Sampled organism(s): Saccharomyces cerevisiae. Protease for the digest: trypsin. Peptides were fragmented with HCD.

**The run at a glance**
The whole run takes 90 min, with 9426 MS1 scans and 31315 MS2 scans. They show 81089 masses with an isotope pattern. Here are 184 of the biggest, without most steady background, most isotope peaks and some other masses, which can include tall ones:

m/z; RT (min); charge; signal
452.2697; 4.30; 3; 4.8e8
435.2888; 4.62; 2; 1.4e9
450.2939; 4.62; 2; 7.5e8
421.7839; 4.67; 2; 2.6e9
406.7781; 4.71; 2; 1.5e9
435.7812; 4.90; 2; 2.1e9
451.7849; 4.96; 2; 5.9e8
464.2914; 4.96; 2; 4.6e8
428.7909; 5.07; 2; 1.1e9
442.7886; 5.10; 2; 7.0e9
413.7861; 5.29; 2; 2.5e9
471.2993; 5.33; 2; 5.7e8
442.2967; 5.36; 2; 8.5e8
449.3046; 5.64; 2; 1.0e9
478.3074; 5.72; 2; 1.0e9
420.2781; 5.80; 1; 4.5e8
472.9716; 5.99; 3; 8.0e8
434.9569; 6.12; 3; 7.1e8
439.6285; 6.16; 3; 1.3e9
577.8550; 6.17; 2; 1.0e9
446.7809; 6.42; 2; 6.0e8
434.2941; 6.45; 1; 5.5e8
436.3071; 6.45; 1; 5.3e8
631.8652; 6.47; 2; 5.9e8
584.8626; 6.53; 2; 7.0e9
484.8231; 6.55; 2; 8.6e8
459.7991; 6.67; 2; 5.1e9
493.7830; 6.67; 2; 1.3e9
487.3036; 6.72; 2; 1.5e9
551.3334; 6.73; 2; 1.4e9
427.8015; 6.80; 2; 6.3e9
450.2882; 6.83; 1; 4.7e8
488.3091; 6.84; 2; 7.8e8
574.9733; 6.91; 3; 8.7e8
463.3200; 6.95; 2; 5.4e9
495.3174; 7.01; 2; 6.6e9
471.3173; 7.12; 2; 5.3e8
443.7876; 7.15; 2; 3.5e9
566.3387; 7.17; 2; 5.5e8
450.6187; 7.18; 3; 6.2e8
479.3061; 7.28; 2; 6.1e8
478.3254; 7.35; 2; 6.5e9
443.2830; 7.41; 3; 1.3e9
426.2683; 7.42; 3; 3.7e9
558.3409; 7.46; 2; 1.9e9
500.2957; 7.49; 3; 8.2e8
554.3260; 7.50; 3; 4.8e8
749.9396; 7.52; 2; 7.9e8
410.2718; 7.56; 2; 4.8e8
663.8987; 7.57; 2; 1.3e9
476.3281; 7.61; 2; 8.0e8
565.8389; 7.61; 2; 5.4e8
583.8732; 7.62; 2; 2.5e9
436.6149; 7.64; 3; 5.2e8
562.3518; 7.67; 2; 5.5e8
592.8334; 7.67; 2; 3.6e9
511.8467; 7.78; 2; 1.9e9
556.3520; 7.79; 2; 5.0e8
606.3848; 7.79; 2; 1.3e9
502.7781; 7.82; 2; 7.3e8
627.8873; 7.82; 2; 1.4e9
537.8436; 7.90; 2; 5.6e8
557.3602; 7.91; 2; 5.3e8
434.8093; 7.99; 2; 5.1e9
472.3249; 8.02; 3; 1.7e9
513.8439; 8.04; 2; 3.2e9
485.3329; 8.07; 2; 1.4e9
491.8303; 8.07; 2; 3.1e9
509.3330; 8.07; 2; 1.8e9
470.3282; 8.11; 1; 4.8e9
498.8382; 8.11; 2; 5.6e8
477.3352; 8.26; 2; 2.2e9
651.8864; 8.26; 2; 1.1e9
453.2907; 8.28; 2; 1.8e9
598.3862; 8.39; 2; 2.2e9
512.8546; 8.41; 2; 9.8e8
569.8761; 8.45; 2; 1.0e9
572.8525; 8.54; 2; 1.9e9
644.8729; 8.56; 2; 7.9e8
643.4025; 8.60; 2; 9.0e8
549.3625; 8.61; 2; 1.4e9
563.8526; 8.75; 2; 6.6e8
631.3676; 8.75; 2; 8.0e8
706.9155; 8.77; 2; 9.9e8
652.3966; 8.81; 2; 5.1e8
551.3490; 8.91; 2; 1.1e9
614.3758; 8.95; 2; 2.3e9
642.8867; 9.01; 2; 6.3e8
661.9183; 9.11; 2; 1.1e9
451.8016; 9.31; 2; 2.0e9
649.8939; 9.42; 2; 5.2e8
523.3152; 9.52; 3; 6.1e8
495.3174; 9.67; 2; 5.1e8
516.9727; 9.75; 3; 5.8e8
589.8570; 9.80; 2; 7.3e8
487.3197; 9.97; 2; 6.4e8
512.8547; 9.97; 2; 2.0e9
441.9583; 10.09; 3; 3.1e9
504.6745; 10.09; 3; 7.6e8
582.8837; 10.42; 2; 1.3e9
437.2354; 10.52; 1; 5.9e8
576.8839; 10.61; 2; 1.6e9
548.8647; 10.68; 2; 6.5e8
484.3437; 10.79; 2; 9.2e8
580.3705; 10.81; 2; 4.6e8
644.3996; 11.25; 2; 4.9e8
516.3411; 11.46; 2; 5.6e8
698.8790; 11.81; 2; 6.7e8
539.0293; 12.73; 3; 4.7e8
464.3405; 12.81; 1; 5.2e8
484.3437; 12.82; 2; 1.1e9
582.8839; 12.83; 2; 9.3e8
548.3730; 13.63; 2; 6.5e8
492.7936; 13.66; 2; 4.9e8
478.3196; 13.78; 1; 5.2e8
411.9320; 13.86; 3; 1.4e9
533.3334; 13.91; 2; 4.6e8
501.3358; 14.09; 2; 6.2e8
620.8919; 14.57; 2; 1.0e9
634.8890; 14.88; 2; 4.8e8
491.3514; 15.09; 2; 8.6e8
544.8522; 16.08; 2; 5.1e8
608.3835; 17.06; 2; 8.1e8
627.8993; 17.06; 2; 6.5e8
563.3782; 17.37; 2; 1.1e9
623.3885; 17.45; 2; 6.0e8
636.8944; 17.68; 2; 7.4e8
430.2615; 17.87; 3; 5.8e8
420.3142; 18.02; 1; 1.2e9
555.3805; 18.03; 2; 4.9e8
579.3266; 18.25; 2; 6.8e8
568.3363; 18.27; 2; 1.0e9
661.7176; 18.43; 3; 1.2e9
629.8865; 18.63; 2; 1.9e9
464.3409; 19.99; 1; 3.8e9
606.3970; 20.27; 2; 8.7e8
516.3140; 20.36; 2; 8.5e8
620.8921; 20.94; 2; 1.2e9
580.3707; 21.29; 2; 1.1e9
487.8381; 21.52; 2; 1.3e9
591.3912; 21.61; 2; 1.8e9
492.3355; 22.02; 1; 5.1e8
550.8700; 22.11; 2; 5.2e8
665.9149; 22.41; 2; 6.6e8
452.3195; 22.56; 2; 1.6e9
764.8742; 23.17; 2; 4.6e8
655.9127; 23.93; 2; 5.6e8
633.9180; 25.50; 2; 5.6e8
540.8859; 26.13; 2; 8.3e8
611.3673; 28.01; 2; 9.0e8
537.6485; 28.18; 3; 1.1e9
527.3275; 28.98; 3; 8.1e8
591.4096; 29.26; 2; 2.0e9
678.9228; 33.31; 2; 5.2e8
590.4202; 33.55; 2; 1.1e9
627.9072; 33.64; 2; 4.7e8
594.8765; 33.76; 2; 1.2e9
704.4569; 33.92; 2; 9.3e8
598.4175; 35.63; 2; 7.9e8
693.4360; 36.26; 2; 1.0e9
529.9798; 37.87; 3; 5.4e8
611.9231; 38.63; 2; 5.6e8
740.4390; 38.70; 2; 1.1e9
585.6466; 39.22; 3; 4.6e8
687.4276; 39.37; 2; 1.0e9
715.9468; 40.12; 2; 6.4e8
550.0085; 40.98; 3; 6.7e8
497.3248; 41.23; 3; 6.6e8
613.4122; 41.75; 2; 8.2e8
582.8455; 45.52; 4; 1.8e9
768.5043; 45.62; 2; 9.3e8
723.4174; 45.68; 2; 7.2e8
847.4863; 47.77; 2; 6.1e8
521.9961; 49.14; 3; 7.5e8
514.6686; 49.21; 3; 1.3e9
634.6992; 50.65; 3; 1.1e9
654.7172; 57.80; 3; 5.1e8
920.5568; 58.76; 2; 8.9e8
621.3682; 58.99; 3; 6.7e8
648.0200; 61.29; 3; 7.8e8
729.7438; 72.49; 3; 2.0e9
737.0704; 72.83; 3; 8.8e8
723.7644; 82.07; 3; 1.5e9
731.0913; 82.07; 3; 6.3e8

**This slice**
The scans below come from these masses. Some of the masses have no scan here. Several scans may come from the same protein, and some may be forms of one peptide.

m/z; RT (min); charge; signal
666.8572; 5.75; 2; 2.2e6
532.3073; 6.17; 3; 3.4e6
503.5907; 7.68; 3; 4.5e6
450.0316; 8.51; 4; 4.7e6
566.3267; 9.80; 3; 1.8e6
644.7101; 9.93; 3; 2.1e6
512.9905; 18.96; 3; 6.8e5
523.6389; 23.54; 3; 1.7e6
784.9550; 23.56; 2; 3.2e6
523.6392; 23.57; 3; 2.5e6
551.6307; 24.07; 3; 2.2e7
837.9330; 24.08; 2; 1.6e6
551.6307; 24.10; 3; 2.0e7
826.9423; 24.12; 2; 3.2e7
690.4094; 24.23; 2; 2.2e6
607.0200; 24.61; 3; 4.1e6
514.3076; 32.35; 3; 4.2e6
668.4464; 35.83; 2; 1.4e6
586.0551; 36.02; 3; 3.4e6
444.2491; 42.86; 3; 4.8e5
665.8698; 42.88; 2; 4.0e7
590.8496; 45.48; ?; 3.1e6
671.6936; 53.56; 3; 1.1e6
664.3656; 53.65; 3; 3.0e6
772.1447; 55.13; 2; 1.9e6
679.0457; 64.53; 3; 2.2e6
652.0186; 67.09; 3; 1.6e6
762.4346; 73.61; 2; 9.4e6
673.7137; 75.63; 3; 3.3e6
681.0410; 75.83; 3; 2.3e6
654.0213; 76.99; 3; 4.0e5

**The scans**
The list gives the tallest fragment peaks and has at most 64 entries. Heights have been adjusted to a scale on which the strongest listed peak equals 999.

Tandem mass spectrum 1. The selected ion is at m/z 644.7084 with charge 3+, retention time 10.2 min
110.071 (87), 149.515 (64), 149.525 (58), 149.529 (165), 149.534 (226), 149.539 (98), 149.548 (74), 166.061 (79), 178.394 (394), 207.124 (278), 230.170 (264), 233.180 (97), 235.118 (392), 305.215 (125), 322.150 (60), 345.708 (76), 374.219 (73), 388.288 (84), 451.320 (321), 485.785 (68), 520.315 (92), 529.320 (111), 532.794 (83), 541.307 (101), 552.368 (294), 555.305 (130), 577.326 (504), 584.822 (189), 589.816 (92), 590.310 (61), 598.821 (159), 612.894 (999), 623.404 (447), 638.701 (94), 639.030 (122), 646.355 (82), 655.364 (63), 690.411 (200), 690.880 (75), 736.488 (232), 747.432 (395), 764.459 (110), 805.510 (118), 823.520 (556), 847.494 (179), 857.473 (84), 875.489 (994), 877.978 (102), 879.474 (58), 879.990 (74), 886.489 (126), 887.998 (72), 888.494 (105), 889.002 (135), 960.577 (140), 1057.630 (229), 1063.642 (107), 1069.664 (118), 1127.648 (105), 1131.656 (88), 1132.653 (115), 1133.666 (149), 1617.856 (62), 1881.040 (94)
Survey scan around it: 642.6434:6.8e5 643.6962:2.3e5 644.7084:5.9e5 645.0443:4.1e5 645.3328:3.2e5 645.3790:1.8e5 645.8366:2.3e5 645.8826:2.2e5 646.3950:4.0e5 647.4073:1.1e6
Peptide: [TMTpro]-GTNLGQPHSLATK[TMTpro] (prob. 99%)
From: Small ribosomal subunit protein uS5 (RPS2, P25443)
What each peak is: imm. H 110.071, internal PH-CO 207.124, internal PH 235.118, tag ion 305.215, internal PHS 322.150, y1 451.320, y7-H2O²⁺ 520.315, y7²⁺ 529.320, y2 552.368, b8²⁺ 555.305, b3 577.326, b9-H2O²⁺ 589.816, b9-NH3²⁺ 590.310, b9²⁺ 598.821, y3 623.404, precursor-H2O³⁺ 638.701, precursor-NH3³⁺ 639.030, b10-H2O²⁺ 646.355, b10²⁺ 655.364, b4 690.411, b11²⁺ 690.880, y4 736.488, b5 747.432, y5-H2O 805.510, y5 823.520, a6 847.494, b6-H2O 857.473, b6 875.489, y6 960.577, y7 1057.630

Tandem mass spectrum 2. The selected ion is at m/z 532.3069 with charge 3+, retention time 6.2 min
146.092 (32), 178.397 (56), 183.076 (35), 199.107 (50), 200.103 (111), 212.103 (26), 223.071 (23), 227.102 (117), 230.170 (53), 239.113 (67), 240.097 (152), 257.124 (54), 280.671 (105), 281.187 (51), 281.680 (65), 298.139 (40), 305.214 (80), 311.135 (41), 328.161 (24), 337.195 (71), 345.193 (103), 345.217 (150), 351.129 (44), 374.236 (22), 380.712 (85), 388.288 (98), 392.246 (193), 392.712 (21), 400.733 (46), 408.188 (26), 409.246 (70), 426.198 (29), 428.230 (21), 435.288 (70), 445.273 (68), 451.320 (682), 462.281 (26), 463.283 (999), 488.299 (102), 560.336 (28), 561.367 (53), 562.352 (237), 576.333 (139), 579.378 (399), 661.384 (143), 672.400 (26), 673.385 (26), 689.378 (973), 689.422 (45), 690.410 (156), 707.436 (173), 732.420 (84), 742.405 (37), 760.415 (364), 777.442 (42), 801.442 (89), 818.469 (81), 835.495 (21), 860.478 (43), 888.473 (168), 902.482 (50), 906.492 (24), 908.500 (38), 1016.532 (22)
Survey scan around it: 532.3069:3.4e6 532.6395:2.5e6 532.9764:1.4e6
Peptide: [TMTpro]-SAPEAQQQK[TMTpro] (prob. 99%)
From: Small ribosomal subunit protein uS5 (RPS2, P25443)
What each peak is: internal PE-CO 199.107, internal AQ 200.103, internal PE 227.102, internal QQ 257.124, y2-NH3²⁺ 281.680, internal APE 298.139, tag ion 305.214, internal AQQ 328.161, b1 392.246, internal PEAQ 426.198, a2 435.288, b2-H2O 445.273, y1 451.320, b2 463.283, b3 560.336, y2-H2O 561.367, y2-NH3 562.352, y2 579.378, a4 661.384, b4 689.378, y3-H2O 689.422, y3-NH3 690.410, y3 707.436, a5 732.420, b5-H2O 742.405, b5 760.415, y4-NH3 818.469, y4 835.495, a6 860.478, b6 888.473, b7 1016.532

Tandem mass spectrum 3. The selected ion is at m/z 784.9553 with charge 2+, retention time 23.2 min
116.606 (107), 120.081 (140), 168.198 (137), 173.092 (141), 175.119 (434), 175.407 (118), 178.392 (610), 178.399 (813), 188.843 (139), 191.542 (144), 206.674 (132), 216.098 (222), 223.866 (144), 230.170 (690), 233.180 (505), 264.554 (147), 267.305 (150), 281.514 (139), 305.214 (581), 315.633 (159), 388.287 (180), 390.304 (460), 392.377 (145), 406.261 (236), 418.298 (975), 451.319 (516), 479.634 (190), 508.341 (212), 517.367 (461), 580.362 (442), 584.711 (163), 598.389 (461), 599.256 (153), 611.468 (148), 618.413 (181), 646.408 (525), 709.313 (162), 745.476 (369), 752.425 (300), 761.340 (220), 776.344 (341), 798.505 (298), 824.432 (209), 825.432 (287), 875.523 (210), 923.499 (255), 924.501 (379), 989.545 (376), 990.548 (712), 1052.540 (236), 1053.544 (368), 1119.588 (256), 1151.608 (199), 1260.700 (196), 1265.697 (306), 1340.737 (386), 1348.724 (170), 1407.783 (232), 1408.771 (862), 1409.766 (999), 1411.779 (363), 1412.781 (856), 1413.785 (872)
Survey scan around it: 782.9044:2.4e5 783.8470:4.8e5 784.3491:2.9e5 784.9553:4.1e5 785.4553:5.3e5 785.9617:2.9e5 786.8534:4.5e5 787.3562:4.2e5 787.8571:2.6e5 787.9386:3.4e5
Peptide: [TMTpro]-LVEVEDEK[TMTpro] (prob. 99%)
From: Mediator of RNA polymerase II transcription subunit 21 (SRB7, P47822)
What each peak is: tag ion 305.214, a1 390.304, b1 418.298, y1 451.319, b2 517.367, y2 580.362, a3 618.413, b3 646.408, b4 745.476, y4 824.432, y5 923.499, b6 989.545, y6 1052.540, y7 1151.608

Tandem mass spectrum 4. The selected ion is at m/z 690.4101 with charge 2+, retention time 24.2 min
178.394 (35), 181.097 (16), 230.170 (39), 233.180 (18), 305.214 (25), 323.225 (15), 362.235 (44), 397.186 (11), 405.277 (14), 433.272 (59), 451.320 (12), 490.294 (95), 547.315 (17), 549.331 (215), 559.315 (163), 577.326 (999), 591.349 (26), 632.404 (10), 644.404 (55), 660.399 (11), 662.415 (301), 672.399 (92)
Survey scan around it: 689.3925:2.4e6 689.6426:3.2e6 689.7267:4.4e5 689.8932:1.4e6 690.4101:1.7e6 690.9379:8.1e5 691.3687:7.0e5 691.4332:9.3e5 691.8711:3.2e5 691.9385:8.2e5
Peptide: unassigned

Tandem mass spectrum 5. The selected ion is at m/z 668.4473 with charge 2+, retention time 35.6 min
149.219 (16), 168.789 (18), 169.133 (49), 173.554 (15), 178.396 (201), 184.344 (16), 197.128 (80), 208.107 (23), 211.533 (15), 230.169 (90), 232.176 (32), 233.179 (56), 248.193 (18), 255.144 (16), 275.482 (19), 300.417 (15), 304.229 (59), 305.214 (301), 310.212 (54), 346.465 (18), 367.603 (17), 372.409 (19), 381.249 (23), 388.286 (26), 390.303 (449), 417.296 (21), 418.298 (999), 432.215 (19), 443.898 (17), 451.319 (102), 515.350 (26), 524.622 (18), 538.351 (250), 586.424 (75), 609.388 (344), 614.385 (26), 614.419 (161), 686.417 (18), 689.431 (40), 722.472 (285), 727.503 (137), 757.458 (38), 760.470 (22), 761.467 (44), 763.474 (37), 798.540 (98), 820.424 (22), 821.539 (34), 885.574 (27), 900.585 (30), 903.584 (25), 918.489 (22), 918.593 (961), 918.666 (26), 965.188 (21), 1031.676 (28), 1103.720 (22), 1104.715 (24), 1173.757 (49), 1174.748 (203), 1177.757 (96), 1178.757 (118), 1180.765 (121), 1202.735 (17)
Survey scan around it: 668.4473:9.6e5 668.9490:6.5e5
Peptide: [TMTpro]-LPVIASK[TMTpro] (prob. 99%)
From: Citrate synthase, mitochondrial (CIT1, P00890)
What each peak is: internal PV-CO 169.133, internal PV 197.128, tag ion 305.214, internal PVI 310.212, internal PVIA 381.249, a1 390.303, b1 418.298, y1 451.319, b2 515.350, y2 538.351, a3 586.424, y3 609.388, b3 614.419, y4 722.472, b4 727.503, b5 798.540, y5 821.539, b6 885.574, y6-H2O 900.585, y6 918.593

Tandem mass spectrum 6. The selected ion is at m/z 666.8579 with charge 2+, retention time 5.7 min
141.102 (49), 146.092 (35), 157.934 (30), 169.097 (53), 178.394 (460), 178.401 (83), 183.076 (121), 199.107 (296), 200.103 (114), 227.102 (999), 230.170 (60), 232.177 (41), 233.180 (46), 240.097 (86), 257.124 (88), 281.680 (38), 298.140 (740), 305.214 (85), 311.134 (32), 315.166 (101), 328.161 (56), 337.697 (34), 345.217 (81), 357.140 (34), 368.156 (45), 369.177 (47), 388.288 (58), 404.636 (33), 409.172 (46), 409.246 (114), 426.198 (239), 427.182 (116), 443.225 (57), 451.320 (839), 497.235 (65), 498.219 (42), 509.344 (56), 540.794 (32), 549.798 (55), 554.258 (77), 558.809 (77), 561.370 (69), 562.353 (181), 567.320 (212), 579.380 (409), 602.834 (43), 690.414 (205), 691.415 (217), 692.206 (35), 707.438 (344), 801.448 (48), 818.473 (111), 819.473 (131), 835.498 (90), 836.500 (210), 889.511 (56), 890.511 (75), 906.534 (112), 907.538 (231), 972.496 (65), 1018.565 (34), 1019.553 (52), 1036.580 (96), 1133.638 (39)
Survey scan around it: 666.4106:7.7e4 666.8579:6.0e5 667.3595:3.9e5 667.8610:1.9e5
Against scan 2, this peptide measures about 262.20 Da lighter. Recurring here: that scan's y1, y2, y3 and y4. Shifted by that mass: scan 2's b3 to 298.140, b4 to 427.182, b5 to 498.219.
Peptide: [Acetyl]-SAPEAQQQK[TMTpro] (prob. 99%)
From: Small ribosomal subunit protein uS5 (RPS2, P25443)
What each peak is: b2-H2O 183.076, b3 298.140, tag ion 305.214, internal AQQ 328.161, internal APEA 369.177, b4-H2O 409.172, internal PEAQ 426.198, b4 427.182, y1 451.320, b5 498.219, internal PEAQQ 554.258, y2-H2O 561.370, y2-NH3 562.353, y2 579.380, y3-NH3 690.414, y3 707.438, y4-NH3 818.473, y4 835.498, y5-NH3 889.511, y5 906.534

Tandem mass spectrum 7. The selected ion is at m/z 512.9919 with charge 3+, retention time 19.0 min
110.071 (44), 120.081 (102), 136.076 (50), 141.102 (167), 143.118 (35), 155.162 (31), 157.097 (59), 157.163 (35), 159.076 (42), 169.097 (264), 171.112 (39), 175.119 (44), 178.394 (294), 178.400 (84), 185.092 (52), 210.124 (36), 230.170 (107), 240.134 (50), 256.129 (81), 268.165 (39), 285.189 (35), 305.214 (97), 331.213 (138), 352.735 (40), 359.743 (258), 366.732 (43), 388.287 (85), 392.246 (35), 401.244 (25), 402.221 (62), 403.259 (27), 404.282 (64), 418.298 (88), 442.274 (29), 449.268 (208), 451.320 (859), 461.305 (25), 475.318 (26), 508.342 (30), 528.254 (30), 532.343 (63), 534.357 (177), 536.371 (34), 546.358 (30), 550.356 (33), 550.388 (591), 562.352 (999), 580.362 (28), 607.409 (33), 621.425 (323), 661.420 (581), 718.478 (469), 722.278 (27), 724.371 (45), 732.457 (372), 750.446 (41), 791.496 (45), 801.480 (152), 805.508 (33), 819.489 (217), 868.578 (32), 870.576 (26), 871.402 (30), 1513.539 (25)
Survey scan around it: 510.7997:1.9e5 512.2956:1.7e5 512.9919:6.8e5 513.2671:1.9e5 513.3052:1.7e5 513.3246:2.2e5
Peptide: [TMTpro]-SGIVASPAVK[TMTpro] (prob. 99%)
From: Small ribosomal subunit protein uS5 (RPS2, P25443)
What each peak is: internal PA-CO 141.102, internal GI-CO 143.118, internal SP-CO 157.097, internal AS 159.076, internal PA 169.097, internal GI 171.112, internal SP 185.092, internal ASP 256.129, internal PAV 268.165, tag ion 305.214, y4²⁺ 359.743, b1 392.246, y5²⁺ 403.259, b2 449.268, y1 451.320, a3 534.357, y2 550.388, b3 562.352, y3 621.425, b4 661.420, y4 718.478, b5 732.457, a6 791.496, b6-H2O 801.480, y5 805.508, b6 819.489

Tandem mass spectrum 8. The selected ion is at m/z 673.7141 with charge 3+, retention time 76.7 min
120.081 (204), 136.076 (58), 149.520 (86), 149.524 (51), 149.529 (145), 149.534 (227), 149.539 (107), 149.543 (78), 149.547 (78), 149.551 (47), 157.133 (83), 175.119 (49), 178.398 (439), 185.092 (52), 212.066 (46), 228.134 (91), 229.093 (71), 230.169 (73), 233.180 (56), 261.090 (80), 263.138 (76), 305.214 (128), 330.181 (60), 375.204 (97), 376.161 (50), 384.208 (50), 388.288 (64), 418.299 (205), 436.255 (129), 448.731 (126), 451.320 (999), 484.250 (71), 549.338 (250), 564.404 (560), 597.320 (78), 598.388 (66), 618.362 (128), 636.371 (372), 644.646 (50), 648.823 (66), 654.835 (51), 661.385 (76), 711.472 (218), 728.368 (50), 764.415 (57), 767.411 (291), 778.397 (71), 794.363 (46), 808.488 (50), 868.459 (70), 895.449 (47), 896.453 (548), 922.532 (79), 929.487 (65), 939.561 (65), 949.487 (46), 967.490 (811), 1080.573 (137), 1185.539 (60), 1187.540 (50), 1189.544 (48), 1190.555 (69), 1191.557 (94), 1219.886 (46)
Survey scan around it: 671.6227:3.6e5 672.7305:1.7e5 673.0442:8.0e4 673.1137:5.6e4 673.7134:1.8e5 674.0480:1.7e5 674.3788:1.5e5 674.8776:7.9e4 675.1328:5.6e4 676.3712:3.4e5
Peptide: [TMTpro]-MISMEAINNFIK[TMTpro] (prob. 99%)
From: Uncharacterized protein YMR106W-A (YMR106W-A, P9WEJ3)
What each peak is: imm. F 120.081, internal IN 228.134, internal NN 229.093, internal ME 261.090, tag ion 305.214, internal NFI 375.204, internal NNF 376.161, b1 436.255, y1 451.320, b2 549.338, y2 564.404, b3-H2O 618.362, b3 636.371, y3 711.472, b4 767.411, y4-NH3 808.488, a5 868.459, b5 896.453, y5-NH3 922.532, y5 939.561, b6-H2O 949.487, b6 967.490, b7 1080.573

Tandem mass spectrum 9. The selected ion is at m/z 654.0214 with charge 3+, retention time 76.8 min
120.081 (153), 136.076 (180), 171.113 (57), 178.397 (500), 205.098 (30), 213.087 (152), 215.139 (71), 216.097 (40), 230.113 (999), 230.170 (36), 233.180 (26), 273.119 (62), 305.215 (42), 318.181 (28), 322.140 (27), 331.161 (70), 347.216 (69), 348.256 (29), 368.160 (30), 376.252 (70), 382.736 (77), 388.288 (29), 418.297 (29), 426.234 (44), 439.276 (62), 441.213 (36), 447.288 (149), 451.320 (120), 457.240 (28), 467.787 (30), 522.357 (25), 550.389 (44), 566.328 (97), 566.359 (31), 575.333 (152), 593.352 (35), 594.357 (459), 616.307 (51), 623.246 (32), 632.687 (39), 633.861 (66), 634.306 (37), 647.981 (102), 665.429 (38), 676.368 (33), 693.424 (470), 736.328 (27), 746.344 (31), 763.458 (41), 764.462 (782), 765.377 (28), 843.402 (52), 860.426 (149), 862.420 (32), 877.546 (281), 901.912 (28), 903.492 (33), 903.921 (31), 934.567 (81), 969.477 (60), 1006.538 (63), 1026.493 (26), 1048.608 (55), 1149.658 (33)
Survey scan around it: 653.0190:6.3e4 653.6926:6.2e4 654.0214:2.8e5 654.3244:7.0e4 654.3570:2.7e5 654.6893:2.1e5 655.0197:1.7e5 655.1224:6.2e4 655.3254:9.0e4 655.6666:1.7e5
Peptide: [TMTpro]-AAFVAIGNTYGFLTPN (prob. 99%)
From: Small ribosomal subunit protein uS5 (RPS2, P25443)
What each peak is: imm. F 120.081, imm. Y 136.076, internal VA 171.113, internal GF 205.098, y2-NH3 213.087, internal LT 215.139, internal NT 216.097, y2 230.113, internal GNT 273.119, tag ion 305.215, internal AFV 318.181, internal TYG 322.140, y3 331.161, a1 348.256, internal YGF 368.160, b1 376.252, y4-H2O 426.234, b2 447.288, a3 566.359, b3 594.357, a4 665.429, b4 693.424, b5 764.462, b6 877.546, b7 934.567, y9 1026.493, b8 1048.608, b9 1149.658

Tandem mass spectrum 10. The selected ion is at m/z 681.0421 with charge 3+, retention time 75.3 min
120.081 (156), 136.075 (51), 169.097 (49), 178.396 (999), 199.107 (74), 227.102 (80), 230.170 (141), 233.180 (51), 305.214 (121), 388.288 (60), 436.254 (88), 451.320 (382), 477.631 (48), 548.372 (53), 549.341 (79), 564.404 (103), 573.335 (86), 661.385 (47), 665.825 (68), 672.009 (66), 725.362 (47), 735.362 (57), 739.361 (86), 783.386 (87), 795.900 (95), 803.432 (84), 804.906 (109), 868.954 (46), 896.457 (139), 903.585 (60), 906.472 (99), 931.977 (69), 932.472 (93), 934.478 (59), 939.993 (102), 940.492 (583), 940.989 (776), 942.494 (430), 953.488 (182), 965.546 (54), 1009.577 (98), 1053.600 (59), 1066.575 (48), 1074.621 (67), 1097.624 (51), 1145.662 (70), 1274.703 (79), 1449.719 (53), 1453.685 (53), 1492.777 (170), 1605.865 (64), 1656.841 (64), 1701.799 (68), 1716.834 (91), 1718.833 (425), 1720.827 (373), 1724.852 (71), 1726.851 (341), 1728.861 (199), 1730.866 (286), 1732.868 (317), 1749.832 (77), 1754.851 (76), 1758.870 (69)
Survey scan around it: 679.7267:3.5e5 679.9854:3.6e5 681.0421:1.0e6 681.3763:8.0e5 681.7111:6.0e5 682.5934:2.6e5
Peptide: unknown

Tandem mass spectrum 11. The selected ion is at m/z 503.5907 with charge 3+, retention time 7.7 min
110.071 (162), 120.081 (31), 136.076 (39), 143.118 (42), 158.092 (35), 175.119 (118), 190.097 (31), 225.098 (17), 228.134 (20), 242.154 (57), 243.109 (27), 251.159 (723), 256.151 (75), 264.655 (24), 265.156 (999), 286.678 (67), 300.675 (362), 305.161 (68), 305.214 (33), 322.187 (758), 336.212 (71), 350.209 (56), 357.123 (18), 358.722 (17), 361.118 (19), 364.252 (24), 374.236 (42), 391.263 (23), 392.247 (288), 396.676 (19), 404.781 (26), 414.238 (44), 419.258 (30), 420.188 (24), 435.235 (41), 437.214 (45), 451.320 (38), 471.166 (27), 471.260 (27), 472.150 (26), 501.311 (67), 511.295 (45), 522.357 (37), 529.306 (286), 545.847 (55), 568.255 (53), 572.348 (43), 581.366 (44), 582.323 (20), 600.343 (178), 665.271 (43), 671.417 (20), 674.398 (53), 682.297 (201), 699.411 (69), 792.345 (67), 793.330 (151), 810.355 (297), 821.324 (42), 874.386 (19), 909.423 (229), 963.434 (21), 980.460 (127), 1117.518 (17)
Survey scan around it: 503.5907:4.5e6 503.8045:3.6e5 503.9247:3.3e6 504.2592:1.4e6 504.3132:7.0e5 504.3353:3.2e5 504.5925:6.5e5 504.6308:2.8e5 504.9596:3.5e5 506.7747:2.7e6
Peptide: [TMTpro]-SHAVQNMDFR (prob. 99%)
From: Cell membrane protein YLR413W (YLR413W, Q06689)
What each peak is: imm. H 110.071, imm. F 120.081, y1-NH3 158.092, y1 175.119, internal VQ 228.134, internal QN 243.109, b2-H2O²⁺ 256.151, b2²⁺ 265.156, b3²⁺ 300.675, y2-NH3 305.161, tag ion 305.214, y2 322.187, b4²⁺ 350.209, internal NMD 361.118, a1 364.252, b1 392.247, y6-H2O²⁺ 396.676, b5²⁺ 414.238, y3-NH3 420.188, y3 437.214, b6²⁺ 471.260, a2 501.311, b2-H2O 511.295, b2 529.306, y4 568.255, a3 572.348, b3 600.343, y5-NH3 665.271, a4 671.417, y5 682.297, b4 699.411, y6-H2O 792.345, y6-NH3 793.330, y6 810.355, y7 909.423, y8-NH3 963.434, y8 980.460, y9 1117.518

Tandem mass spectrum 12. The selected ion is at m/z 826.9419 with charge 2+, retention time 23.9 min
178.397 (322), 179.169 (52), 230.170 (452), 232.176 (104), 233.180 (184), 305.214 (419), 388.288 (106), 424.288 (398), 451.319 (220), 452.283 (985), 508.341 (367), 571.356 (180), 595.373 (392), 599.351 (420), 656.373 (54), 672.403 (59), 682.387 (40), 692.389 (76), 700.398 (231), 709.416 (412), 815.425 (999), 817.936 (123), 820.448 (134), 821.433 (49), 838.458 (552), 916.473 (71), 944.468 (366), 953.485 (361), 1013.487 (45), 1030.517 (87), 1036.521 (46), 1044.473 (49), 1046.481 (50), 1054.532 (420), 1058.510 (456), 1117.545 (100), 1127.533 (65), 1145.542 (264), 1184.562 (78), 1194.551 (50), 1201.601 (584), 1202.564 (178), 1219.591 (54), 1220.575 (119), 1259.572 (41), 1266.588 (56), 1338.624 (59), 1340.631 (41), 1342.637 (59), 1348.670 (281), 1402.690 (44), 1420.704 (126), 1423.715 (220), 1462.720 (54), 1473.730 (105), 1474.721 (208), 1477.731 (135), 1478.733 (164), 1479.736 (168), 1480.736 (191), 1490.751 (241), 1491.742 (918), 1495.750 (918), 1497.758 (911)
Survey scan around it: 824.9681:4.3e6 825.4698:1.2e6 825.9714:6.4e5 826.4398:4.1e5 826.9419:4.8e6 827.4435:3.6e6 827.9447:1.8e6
Peptide: [TMTpro]-FFTDENSGK[TMTpro] (prob. 99%)
From: PMA1 stabilization in the Golgi protein 1 (PSG1, P36081)
What each peak is: tag ion 305.214, a1 424.288, y1 451.319, b1 452.283, y2 508.341, a2 571.356, y3 595.373, b2 599.351, a3 672.403, b3-H2O 682.387, y4-NH3 692.389, b3 700.398, y4 709.416, b4 815.425, precursor-H2O²⁺ 817.936, y5-H2O 820.448, y5-NH3 821.433, y5 838.458, a5 916.473, b5 944.468, y6 953.485, a6 1030.517, y7-H2O 1036.521, y7 1054.532, b6 1058.510, a7 1117.545, b7-H2O 1127.533, b7 1145.542, b8-H2O 1184.562, y8 1201.601, b8 1202.564

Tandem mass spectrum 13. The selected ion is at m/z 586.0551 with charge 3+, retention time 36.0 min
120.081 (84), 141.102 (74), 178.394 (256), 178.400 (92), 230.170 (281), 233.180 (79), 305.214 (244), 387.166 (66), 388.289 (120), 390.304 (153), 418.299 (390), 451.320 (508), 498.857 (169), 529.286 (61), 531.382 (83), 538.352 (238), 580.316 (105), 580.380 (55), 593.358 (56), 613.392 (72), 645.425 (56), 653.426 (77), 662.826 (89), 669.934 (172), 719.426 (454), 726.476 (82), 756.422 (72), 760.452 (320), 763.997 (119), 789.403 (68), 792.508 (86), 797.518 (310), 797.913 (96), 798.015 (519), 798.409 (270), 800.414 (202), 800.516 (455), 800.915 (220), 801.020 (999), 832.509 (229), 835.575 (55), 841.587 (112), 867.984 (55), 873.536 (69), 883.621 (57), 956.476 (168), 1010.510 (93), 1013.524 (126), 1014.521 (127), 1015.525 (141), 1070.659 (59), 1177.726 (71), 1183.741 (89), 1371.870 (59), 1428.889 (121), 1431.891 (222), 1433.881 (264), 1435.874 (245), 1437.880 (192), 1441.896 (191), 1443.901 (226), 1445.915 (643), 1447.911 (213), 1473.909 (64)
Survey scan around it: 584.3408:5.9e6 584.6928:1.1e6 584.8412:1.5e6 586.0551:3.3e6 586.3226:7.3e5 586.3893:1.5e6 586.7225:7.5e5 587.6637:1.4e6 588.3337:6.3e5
Peptide: [TMTpro]-ILNDLK[TMTpro]K[TMTpro] (prob. 90%); or [TMTpro]-IINDIK[TMTpro]K[TMTpro] (prob. 10%)
The sequence fits with Ile and with Leu.
From: Phenylalanine--tRNA ligase alpha subunit (FRS2, P15625) (or a close relative)
What each peak is (top candidate): tag ion 305.214, a1 390.304, b1 418.299, y1 451.320, y3²⁺ 498.857, b2 531.382, precursor-NH3³⁺ 580.380, y5²⁺ 613.392, b3 645.425, b6²⁺ 653.426, y6²⁺ 669.934, b4 760.452, b5 873.536, y2 883.621

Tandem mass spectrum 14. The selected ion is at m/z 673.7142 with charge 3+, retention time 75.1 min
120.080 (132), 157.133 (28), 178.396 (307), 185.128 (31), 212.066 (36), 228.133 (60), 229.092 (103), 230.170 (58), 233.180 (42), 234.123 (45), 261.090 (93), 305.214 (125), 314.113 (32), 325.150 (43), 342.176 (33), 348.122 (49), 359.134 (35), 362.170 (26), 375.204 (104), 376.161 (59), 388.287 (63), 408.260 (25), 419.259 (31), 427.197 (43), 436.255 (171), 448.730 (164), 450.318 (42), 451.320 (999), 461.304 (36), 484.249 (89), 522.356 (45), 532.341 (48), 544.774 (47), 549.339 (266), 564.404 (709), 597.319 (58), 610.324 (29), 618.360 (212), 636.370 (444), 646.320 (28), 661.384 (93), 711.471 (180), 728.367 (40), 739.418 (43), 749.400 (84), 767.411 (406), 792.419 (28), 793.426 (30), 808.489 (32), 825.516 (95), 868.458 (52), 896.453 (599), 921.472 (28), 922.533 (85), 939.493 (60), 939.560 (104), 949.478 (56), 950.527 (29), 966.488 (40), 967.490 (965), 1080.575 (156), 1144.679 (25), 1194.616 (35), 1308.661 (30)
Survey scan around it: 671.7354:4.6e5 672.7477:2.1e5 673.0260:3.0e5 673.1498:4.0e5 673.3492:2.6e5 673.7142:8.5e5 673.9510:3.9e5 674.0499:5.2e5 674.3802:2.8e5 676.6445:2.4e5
Same precursor as scan 8, but 2 min earlier. Recurring here: scan 8's b4, b5, b6, b7, y1, y2, y3 and y5.
Peptide: [TMTpro]-MISMEAINNFIK[TMTpro] (prob. 99%)
From: Uncharacterized protein YMR106W-A (YMR106W-A, P9WEJ3)
What each peak is: imm. F 120.080, internal AI-CO 157.133, internal AI 185.128, internal IN 228.133, internal NN 229.092, internal ME 261.090, tag ion 305.214, internal INN 342.176, internal SME 348.122, internal NFI 375.204, internal NNF 376.161, a1 408.260, b1 436.255, y1 451.320, b2 549.339, y2 564.404, b3-H2O 618.360, b3 636.370, y3 711.471, a4 739.418, b4-H2O 749.400, b4 767.411, y4-NH3 808.489, y4 825.516, a5 868.458, b5 896.453, y5-NH3 922.533, a6 939.493, y5 939.560, b6-H2O 949.478, b6 967.490, b7 1080.575, b8 1194.616, b9 1308.661

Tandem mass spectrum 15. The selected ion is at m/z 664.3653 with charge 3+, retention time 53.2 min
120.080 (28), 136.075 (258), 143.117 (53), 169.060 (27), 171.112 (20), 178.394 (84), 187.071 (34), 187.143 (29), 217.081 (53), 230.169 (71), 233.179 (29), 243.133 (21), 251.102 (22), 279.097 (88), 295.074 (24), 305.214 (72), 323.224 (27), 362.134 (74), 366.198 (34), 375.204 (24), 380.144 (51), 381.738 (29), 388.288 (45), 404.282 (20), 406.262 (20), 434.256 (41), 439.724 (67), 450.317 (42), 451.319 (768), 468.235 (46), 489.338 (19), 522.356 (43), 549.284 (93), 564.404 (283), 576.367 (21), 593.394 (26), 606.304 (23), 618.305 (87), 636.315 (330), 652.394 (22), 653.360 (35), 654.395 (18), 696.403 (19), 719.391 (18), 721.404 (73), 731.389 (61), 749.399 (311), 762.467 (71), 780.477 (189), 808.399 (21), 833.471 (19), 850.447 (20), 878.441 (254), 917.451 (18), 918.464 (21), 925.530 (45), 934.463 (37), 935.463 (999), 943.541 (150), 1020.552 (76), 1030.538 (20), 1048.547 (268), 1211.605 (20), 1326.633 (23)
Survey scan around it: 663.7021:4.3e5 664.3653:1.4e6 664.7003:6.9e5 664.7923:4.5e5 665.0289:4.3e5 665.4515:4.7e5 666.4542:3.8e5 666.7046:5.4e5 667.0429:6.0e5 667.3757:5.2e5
Peptide: [TMTpro]-EDSIEGIYDTLK[TMTpro] (prob. 99%)
From: Ribonucleoside-diphosphate reductase large chain 1 (RNR1, P21524)
What each peak is: imm. Y 136.075, internal GI-CO 143.117, internal EG-H2O 169.060, internal GI 171.112, internal EG 187.071, internal DT 217.081, internal IE 243.133, internal YD-CO 251.102, internal YD 279.097, tag ion 305.214, internal YDT-H2O 362.134, internal YDT 380.144, y4-H2O²⁺ 381.738, a1 406.262, b1 434.256, y1 451.319, b2 549.284, y2 564.404, b3-H2O 618.305, b3 636.315, a4 721.404, b4-H2O 731.389, b4 749.399, y4-H2O 762.467, y4 780.477, a5 850.447, b5 878.441, b6-H2O 917.451, y5-H2O 925.530, b6 935.463, y5 943.541, a7 1020.552, b7-H2O 1030.538, b7 1048.547, b8 1211.605, b9 1326.633

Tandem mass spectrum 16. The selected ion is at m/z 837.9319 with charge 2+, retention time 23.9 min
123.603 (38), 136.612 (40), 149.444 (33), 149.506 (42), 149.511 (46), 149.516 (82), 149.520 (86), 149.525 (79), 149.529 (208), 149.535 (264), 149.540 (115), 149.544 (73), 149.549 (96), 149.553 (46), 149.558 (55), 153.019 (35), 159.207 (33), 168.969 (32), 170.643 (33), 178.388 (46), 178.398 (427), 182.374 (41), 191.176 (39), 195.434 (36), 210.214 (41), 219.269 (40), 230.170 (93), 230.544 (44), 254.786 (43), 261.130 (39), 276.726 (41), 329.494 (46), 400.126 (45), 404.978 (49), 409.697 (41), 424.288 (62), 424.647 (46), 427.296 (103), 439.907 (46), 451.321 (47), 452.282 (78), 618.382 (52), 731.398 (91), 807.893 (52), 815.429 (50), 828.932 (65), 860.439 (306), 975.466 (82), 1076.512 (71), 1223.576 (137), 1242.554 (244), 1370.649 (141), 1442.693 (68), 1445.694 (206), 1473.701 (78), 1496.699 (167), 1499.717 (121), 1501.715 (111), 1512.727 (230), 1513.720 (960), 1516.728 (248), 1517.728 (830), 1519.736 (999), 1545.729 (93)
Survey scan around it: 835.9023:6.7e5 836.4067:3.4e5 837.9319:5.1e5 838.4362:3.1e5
Peptide: [TMTpro]-FFTDENSGK[TMTpro] + a sodium ion in place of a proton (+21.982 Da) (site open) (prob. 40%)
From: PMA1 stabilization in the Golgi protein 1 (PSG1, P36081), if the peptide is right
What each peak is: a1 424.288, y1 451.321, b1 452.282, b4 815.429, precursor-H2O²⁺ 828.932, y5 860.439, y6 975.466, y7 1076.512, y8 1223.576

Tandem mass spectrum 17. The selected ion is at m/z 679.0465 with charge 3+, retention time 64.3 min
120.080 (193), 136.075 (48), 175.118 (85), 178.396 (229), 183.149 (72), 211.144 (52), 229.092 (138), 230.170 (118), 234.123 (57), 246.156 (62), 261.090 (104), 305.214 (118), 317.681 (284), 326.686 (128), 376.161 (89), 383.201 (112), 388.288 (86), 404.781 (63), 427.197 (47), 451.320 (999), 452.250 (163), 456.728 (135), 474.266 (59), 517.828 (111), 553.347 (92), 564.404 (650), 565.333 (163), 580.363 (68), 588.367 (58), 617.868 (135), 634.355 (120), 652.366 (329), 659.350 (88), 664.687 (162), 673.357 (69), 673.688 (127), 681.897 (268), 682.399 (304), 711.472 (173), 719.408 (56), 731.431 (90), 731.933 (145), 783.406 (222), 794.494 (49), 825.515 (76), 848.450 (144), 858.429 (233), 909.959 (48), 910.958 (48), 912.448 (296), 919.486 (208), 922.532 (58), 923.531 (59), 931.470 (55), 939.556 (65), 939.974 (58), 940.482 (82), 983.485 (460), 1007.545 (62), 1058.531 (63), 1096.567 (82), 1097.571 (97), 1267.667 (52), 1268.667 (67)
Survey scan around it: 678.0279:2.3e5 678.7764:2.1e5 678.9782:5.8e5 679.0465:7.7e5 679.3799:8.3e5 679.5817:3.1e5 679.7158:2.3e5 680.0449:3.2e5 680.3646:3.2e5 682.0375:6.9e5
Against scan 14, this peptide measures about 16.00 Da heavier. The peaks in common include that scan's y1, y2, y3, y4 and y5. Moved by the same mass: scan 14's b1 to 452.250, b2 to 565.333, b3 to 652.366, b4 to 783.406, b5 to 912.448.
Peptide: [TMTpro]-M[Oxidation]ISMEAINNFIK[TMTpro] (prob. 99%)
From: Uncharacterized protein YMR106W-A (YMR106W-A, P9WEJ3)
What each peak is: imm. F 120.080, internal NN 229.092, internal ME 261.090, tag ion 305.214, internal NNF 376.161, y1 451.320, b1 452.250, y2 564.404, b2 565.333, b3-CH4SO 588.367, b3-H2O 634.355, b3 652.366, y3 711.472, b4-CH4SO 719.408, b4 783.406, y4 825.515, b5-CH4SO 848.450, b5 912.448, b6-CH4SO 919.486, y5-NH3 922.532, y5-NH3 iso1 923.531, y5 939.556, b6 983.485, b7 1096.567, b7 iso1 1097.571

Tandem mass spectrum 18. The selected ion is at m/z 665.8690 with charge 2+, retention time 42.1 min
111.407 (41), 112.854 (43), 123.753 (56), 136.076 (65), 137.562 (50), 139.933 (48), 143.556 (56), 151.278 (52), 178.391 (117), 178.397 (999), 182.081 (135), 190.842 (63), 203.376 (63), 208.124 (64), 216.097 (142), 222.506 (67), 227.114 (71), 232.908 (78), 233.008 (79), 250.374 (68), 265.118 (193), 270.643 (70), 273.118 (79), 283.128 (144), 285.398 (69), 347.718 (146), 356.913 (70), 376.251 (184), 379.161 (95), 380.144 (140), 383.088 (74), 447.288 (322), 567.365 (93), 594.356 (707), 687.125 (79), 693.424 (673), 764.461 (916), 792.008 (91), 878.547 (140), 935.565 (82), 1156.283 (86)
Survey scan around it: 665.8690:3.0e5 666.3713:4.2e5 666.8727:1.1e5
Compared with scan 9, the neutral mass is about 629.32 Da lighter. Shared peaks include scan 9's b1, b2, b3, b4 and b5.
Peptide: [TMTpro]-AAFVAIGNTY (prob. 99%)
From: Small ribosomal subunit protein uS5 (RPS2, P25443)
What each peak is: imm. Y 136.076, y1 182.081, internal NT 216.097, y2-H2O 265.118, internal GNT 273.118, y2 283.128, b1 376.251, y3-H2O 379.161, y3-NH3 380.144, b2 447.288, b3 594.356, b4 693.424, b5 764.461

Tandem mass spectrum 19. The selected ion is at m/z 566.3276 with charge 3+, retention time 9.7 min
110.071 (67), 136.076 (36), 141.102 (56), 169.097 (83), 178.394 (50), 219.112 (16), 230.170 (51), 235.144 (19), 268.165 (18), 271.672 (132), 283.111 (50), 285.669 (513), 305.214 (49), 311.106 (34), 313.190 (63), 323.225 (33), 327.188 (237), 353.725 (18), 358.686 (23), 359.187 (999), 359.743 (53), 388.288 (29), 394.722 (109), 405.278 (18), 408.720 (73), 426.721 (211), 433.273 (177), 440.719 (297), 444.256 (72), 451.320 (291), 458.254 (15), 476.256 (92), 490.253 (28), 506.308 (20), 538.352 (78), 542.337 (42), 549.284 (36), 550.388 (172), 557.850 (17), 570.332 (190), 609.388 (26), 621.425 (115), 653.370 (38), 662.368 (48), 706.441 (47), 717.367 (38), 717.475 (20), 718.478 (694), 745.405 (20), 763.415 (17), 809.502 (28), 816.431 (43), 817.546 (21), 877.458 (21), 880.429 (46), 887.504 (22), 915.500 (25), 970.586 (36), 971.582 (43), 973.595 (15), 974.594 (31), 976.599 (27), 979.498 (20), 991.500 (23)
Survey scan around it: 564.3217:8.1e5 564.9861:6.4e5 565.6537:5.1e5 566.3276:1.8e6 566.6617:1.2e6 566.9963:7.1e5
Peptide: [TMTpro]-QHM[Oxidation]YVPAVK[TMTpro] (prob. 99%)
From: Cell membrane protein YLR413W (YLR413W, Q06689)
What each peak is: imm. H 110.071, imm. Y 136.076, internal PA-CO 141.102, internal PA 169.097, internal VPA 268.165, internal M[Oxidation]Y-CO 283.111, b2²⁺ 285.669, tag ion 305.214, internal M[Oxidation]Y 311.106, b3²⁺ 359.187, y4²⁺ 359.743, a1 405.278, b1 433.273, b4²⁺ 440.719, y1 451.320, b5²⁺ 490.253, a2 542.337, y2 550.388, b2 570.332, y3 621.425, b3-CH4SO 653.370, b3 717.367, y4 718.478, b4-CH4SO 816.431, y5 817.546, b4 880.429, b5-CH4SO 915.500, b5 979.498

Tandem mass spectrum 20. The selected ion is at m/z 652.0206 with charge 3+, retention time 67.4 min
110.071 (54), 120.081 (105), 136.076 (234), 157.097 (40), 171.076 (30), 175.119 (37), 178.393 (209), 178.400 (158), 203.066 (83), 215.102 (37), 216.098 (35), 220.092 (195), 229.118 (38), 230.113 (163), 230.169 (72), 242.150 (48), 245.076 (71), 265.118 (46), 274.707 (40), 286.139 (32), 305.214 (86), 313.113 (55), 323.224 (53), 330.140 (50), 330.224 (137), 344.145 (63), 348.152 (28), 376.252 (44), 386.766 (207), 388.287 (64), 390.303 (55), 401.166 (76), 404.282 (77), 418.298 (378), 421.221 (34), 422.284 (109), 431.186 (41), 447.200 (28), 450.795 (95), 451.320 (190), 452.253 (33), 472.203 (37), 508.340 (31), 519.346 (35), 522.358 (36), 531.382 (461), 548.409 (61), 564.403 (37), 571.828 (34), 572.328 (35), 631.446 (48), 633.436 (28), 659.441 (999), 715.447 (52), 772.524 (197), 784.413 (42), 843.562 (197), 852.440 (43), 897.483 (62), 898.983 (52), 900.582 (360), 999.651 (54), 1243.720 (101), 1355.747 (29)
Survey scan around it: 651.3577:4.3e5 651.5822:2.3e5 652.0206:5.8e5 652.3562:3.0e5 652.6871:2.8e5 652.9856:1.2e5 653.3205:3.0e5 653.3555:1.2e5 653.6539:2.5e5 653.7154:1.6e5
Peptide: [TMTpro]-LLQLAGVEDVYTQSN (prob. 99%)
From: Small ribosomal subunit protein uS5 (RPS2, P25443)
What each peak is: imm. Y 136.076, internal GV 157.097, y2-NH3 203.066, internal DV 215.102, internal QS 216.098, y2 220.092, internal VE 229.118, internal TQ 230.113, internal LQ 242.150, internal ED 245.076, internal YT 265.118, internal GVE 286.139, tag ion 305.214, y3-H2O 330.140, internal VED 344.145, y3 348.152, a1 390.303, internal GVED 401.166, b1 418.298, y4-H2O 431.186, b2 531.382, a3 631.446, b3 659.441, b4 772.524, b5 843.562, b6 900.582, b7 999.651, b9 1243.720

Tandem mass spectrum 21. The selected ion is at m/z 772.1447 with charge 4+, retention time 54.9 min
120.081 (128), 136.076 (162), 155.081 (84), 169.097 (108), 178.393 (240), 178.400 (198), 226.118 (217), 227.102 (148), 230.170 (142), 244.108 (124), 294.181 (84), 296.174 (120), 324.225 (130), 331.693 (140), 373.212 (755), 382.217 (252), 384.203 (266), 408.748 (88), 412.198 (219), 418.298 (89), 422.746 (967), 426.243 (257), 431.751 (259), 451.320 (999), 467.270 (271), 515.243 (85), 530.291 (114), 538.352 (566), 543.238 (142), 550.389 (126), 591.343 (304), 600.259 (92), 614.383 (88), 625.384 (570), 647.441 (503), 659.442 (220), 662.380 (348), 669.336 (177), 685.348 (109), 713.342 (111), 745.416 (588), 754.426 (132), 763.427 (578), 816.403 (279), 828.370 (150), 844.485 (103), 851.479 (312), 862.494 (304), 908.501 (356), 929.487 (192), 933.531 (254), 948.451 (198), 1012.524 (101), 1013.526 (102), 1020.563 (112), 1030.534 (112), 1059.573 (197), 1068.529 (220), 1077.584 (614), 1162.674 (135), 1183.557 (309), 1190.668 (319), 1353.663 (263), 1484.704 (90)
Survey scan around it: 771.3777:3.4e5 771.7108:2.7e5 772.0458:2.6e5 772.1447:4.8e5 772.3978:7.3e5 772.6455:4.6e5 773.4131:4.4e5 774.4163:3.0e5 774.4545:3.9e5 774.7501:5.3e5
Peptide: unidentified

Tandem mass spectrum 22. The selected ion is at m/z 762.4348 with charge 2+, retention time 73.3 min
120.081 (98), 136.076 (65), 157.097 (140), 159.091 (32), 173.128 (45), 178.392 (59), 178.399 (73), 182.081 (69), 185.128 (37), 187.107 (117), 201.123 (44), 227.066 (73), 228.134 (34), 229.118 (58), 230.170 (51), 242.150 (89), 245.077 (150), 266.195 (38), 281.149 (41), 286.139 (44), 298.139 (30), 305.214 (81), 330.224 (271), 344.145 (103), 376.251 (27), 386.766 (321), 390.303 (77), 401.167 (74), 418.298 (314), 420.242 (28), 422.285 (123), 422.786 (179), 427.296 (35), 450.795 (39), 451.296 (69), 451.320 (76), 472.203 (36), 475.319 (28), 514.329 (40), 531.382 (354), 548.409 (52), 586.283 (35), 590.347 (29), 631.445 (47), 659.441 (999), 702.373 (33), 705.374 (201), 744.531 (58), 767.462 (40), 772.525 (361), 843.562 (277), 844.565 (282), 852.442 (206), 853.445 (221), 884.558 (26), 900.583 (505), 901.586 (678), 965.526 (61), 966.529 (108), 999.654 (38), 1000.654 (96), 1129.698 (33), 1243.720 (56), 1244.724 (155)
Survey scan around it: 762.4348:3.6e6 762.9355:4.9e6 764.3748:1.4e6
Relative to scan 20, the neutral mass is about 430.18 Da lighter. Recurring here: scan 20's b1, b2, b3, b4, b5, b6, b7 and b9.
Peptide: [TMTpro]-LLQLAGVEDVY (prob. 99%)
From: Small ribosomal subunit protein uS5 (RPS2, P25443)
What each peak is: imm. Y 136.076, y1 182.081, internal AGV 228.134, internal LAG 242.150, y2 281.149, internal GVE 286.139, tag ion 305.214, internal VED 344.145, a1 390.303, internal GVED 401.167, b1 418.298, b2 531.382, a3 631.445, b3 659.441, a4 744.531, b4 772.525, b5 843.562, b5 iso1 844.565, b6 900.583, b7 999.654, b9 1243.720

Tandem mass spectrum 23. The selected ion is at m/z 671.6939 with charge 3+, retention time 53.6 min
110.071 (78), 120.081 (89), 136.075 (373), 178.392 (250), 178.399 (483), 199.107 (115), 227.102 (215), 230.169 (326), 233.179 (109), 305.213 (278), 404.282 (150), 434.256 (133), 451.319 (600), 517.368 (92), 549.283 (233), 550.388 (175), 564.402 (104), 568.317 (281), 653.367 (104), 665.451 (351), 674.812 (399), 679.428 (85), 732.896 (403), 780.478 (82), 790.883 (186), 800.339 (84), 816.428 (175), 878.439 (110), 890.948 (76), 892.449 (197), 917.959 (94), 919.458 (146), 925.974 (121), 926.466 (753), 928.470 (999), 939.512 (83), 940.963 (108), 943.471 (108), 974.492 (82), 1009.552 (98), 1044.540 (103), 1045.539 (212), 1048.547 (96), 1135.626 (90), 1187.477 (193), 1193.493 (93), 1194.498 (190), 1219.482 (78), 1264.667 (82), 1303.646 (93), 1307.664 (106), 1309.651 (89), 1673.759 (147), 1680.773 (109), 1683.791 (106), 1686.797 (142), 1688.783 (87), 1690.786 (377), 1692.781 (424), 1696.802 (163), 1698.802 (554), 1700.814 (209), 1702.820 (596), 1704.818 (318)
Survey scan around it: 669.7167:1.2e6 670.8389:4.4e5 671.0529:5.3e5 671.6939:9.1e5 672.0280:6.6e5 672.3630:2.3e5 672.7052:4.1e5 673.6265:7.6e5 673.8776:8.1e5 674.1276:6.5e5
Relative to scan 15, this peptide measures about 21.99 Da heavier. Recurring here: scan 15's b1, b2, b5, b7, y1 and y2.
Peptide: [TMTpro]-EDSIEGIYDTLK[TMTpro], carrying a sodium ion in place of a proton (+21.982 Da) at an undetermined site (prob. 90%)
From: Ribonucleoside-diphosphate reductase large chain 1 (RNR1, P21524)
What each peak is: imm. Y 136.075, tag ion 305.213, b1 434.256, y1 451.319, b2 549.283, y2 564.402, y7²⁺ 568.317, y3 665.451, y10²⁺ 732.896, b5 878.439, b7 1048.547, y7 1135.626, y8 1264.667

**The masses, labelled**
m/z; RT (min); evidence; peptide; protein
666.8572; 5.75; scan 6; [Acetyl]-SAPEAQQQK[TMTpro]; RPS2
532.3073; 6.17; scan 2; [TMTpro]-SAPEAQQQK[TMTpro]; RPS2
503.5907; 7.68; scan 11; [TMTpro]-SHAVQNMDFR; YLR413W
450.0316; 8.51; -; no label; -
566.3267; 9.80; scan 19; [TMTpro]-QHM[Oxidation]YVPAVK[TMTpro]; YLR413W
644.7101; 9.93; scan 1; [TMTpro]-GTNLGQPHSLATK[TMTpro]; RPS2
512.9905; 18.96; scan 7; [TMTpro]-SGIVASPAVK[TMTpro]; RPS2
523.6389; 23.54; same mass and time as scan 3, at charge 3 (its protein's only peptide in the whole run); [TMTpro]-LVEVEDEK[TMTpro]; SRB7 (rests on one peptide)
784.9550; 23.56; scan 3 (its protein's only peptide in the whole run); [TMTpro]-LVEVEDEK[TMTpro]; SRB7 (rests on one peptide)
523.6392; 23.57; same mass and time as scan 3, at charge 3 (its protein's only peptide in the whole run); [TMTpro]-LVEVEDEK[TMTpro]; SRB7 (rests on one peptide)
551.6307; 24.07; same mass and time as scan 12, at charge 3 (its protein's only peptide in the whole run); [TMTpro]-FFTDENSGK[TMTpro]; PSG1 (rests on one peptide)
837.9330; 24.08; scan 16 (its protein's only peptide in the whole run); [TMTpro]-FFTDENSGK[TMTpro] with a sodium ion in place of a proton (+21.982 Da) (unlocalised) (only a guess); PSG1, if the peptide is right (rests on one peptide)
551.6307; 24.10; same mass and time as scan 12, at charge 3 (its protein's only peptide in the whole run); [TMTpro]-FFTDENSGK[TMTpro]; PSG1 (rests on one peptide)
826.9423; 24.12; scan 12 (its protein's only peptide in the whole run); [TMTpro]-FFTDENSGK[TMTpro]; PSG1 (rests on one peptide)
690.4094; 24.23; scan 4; no label; -
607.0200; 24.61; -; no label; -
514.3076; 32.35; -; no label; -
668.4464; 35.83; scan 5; [TMTpro]-LPVIASK[TMTpro]; CIT1
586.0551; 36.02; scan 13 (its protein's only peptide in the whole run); [TMTpro]-ILNDLK[TMTpro]K[TMTpro]; FRS2 (or a close relative) (rests on one peptide)
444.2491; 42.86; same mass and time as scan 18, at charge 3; [TMTpro]-AAFVAIGNTY; RPS2
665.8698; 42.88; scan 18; [TMTpro]-AAFVAIGNTY; RPS2
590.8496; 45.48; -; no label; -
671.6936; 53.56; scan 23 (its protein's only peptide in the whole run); [TMTpro]-EDSIEGIYDTLK[TMTpro], carrying a sodium ion in place of a proton (+21.982 Da) at an undetermined site; RNR1 (rests on one peptide)
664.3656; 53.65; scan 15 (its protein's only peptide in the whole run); [TMTpro]-EDSIEGIYDTLK[TMTpro]; RNR1 (rests on one peptide)
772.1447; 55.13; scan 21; no label; -
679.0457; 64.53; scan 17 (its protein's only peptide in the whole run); [TMTpro]-M[Oxidation]ISMEAINNFIK[TMTpro]; YMR106W-A (rests on one peptide)
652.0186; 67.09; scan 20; [TMTpro]-LLQLAGVEDVYTQSN; RPS2
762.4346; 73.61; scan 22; [TMTpro]-LLQLAGVEDVY; RPS2
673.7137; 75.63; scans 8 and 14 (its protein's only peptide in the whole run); [TMTpro]-MISMEAINNFIK[TMTpro]; YMR106W-A (rests on one peptide)
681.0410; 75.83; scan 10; no label; -
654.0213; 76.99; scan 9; [TMTpro]-AAFVAIGNTYGFLTPN; RPS2

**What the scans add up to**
- Scans 1, 2, 6, 7, 9, 18, 20 and 22: 7 peptides of Small ribosomal subunit protein uS5 (RPS2, P25443). These scans cover residues 2-10, 145-157, 176-185, 187-201 and 213-228 of its 254 residues.
- Scans 11 and 19: 2 peptides of Cell membrane protein YLR413W (YLR413W, Q06689). These scans cover residues 477-486 and 522-530 of its 675 residues.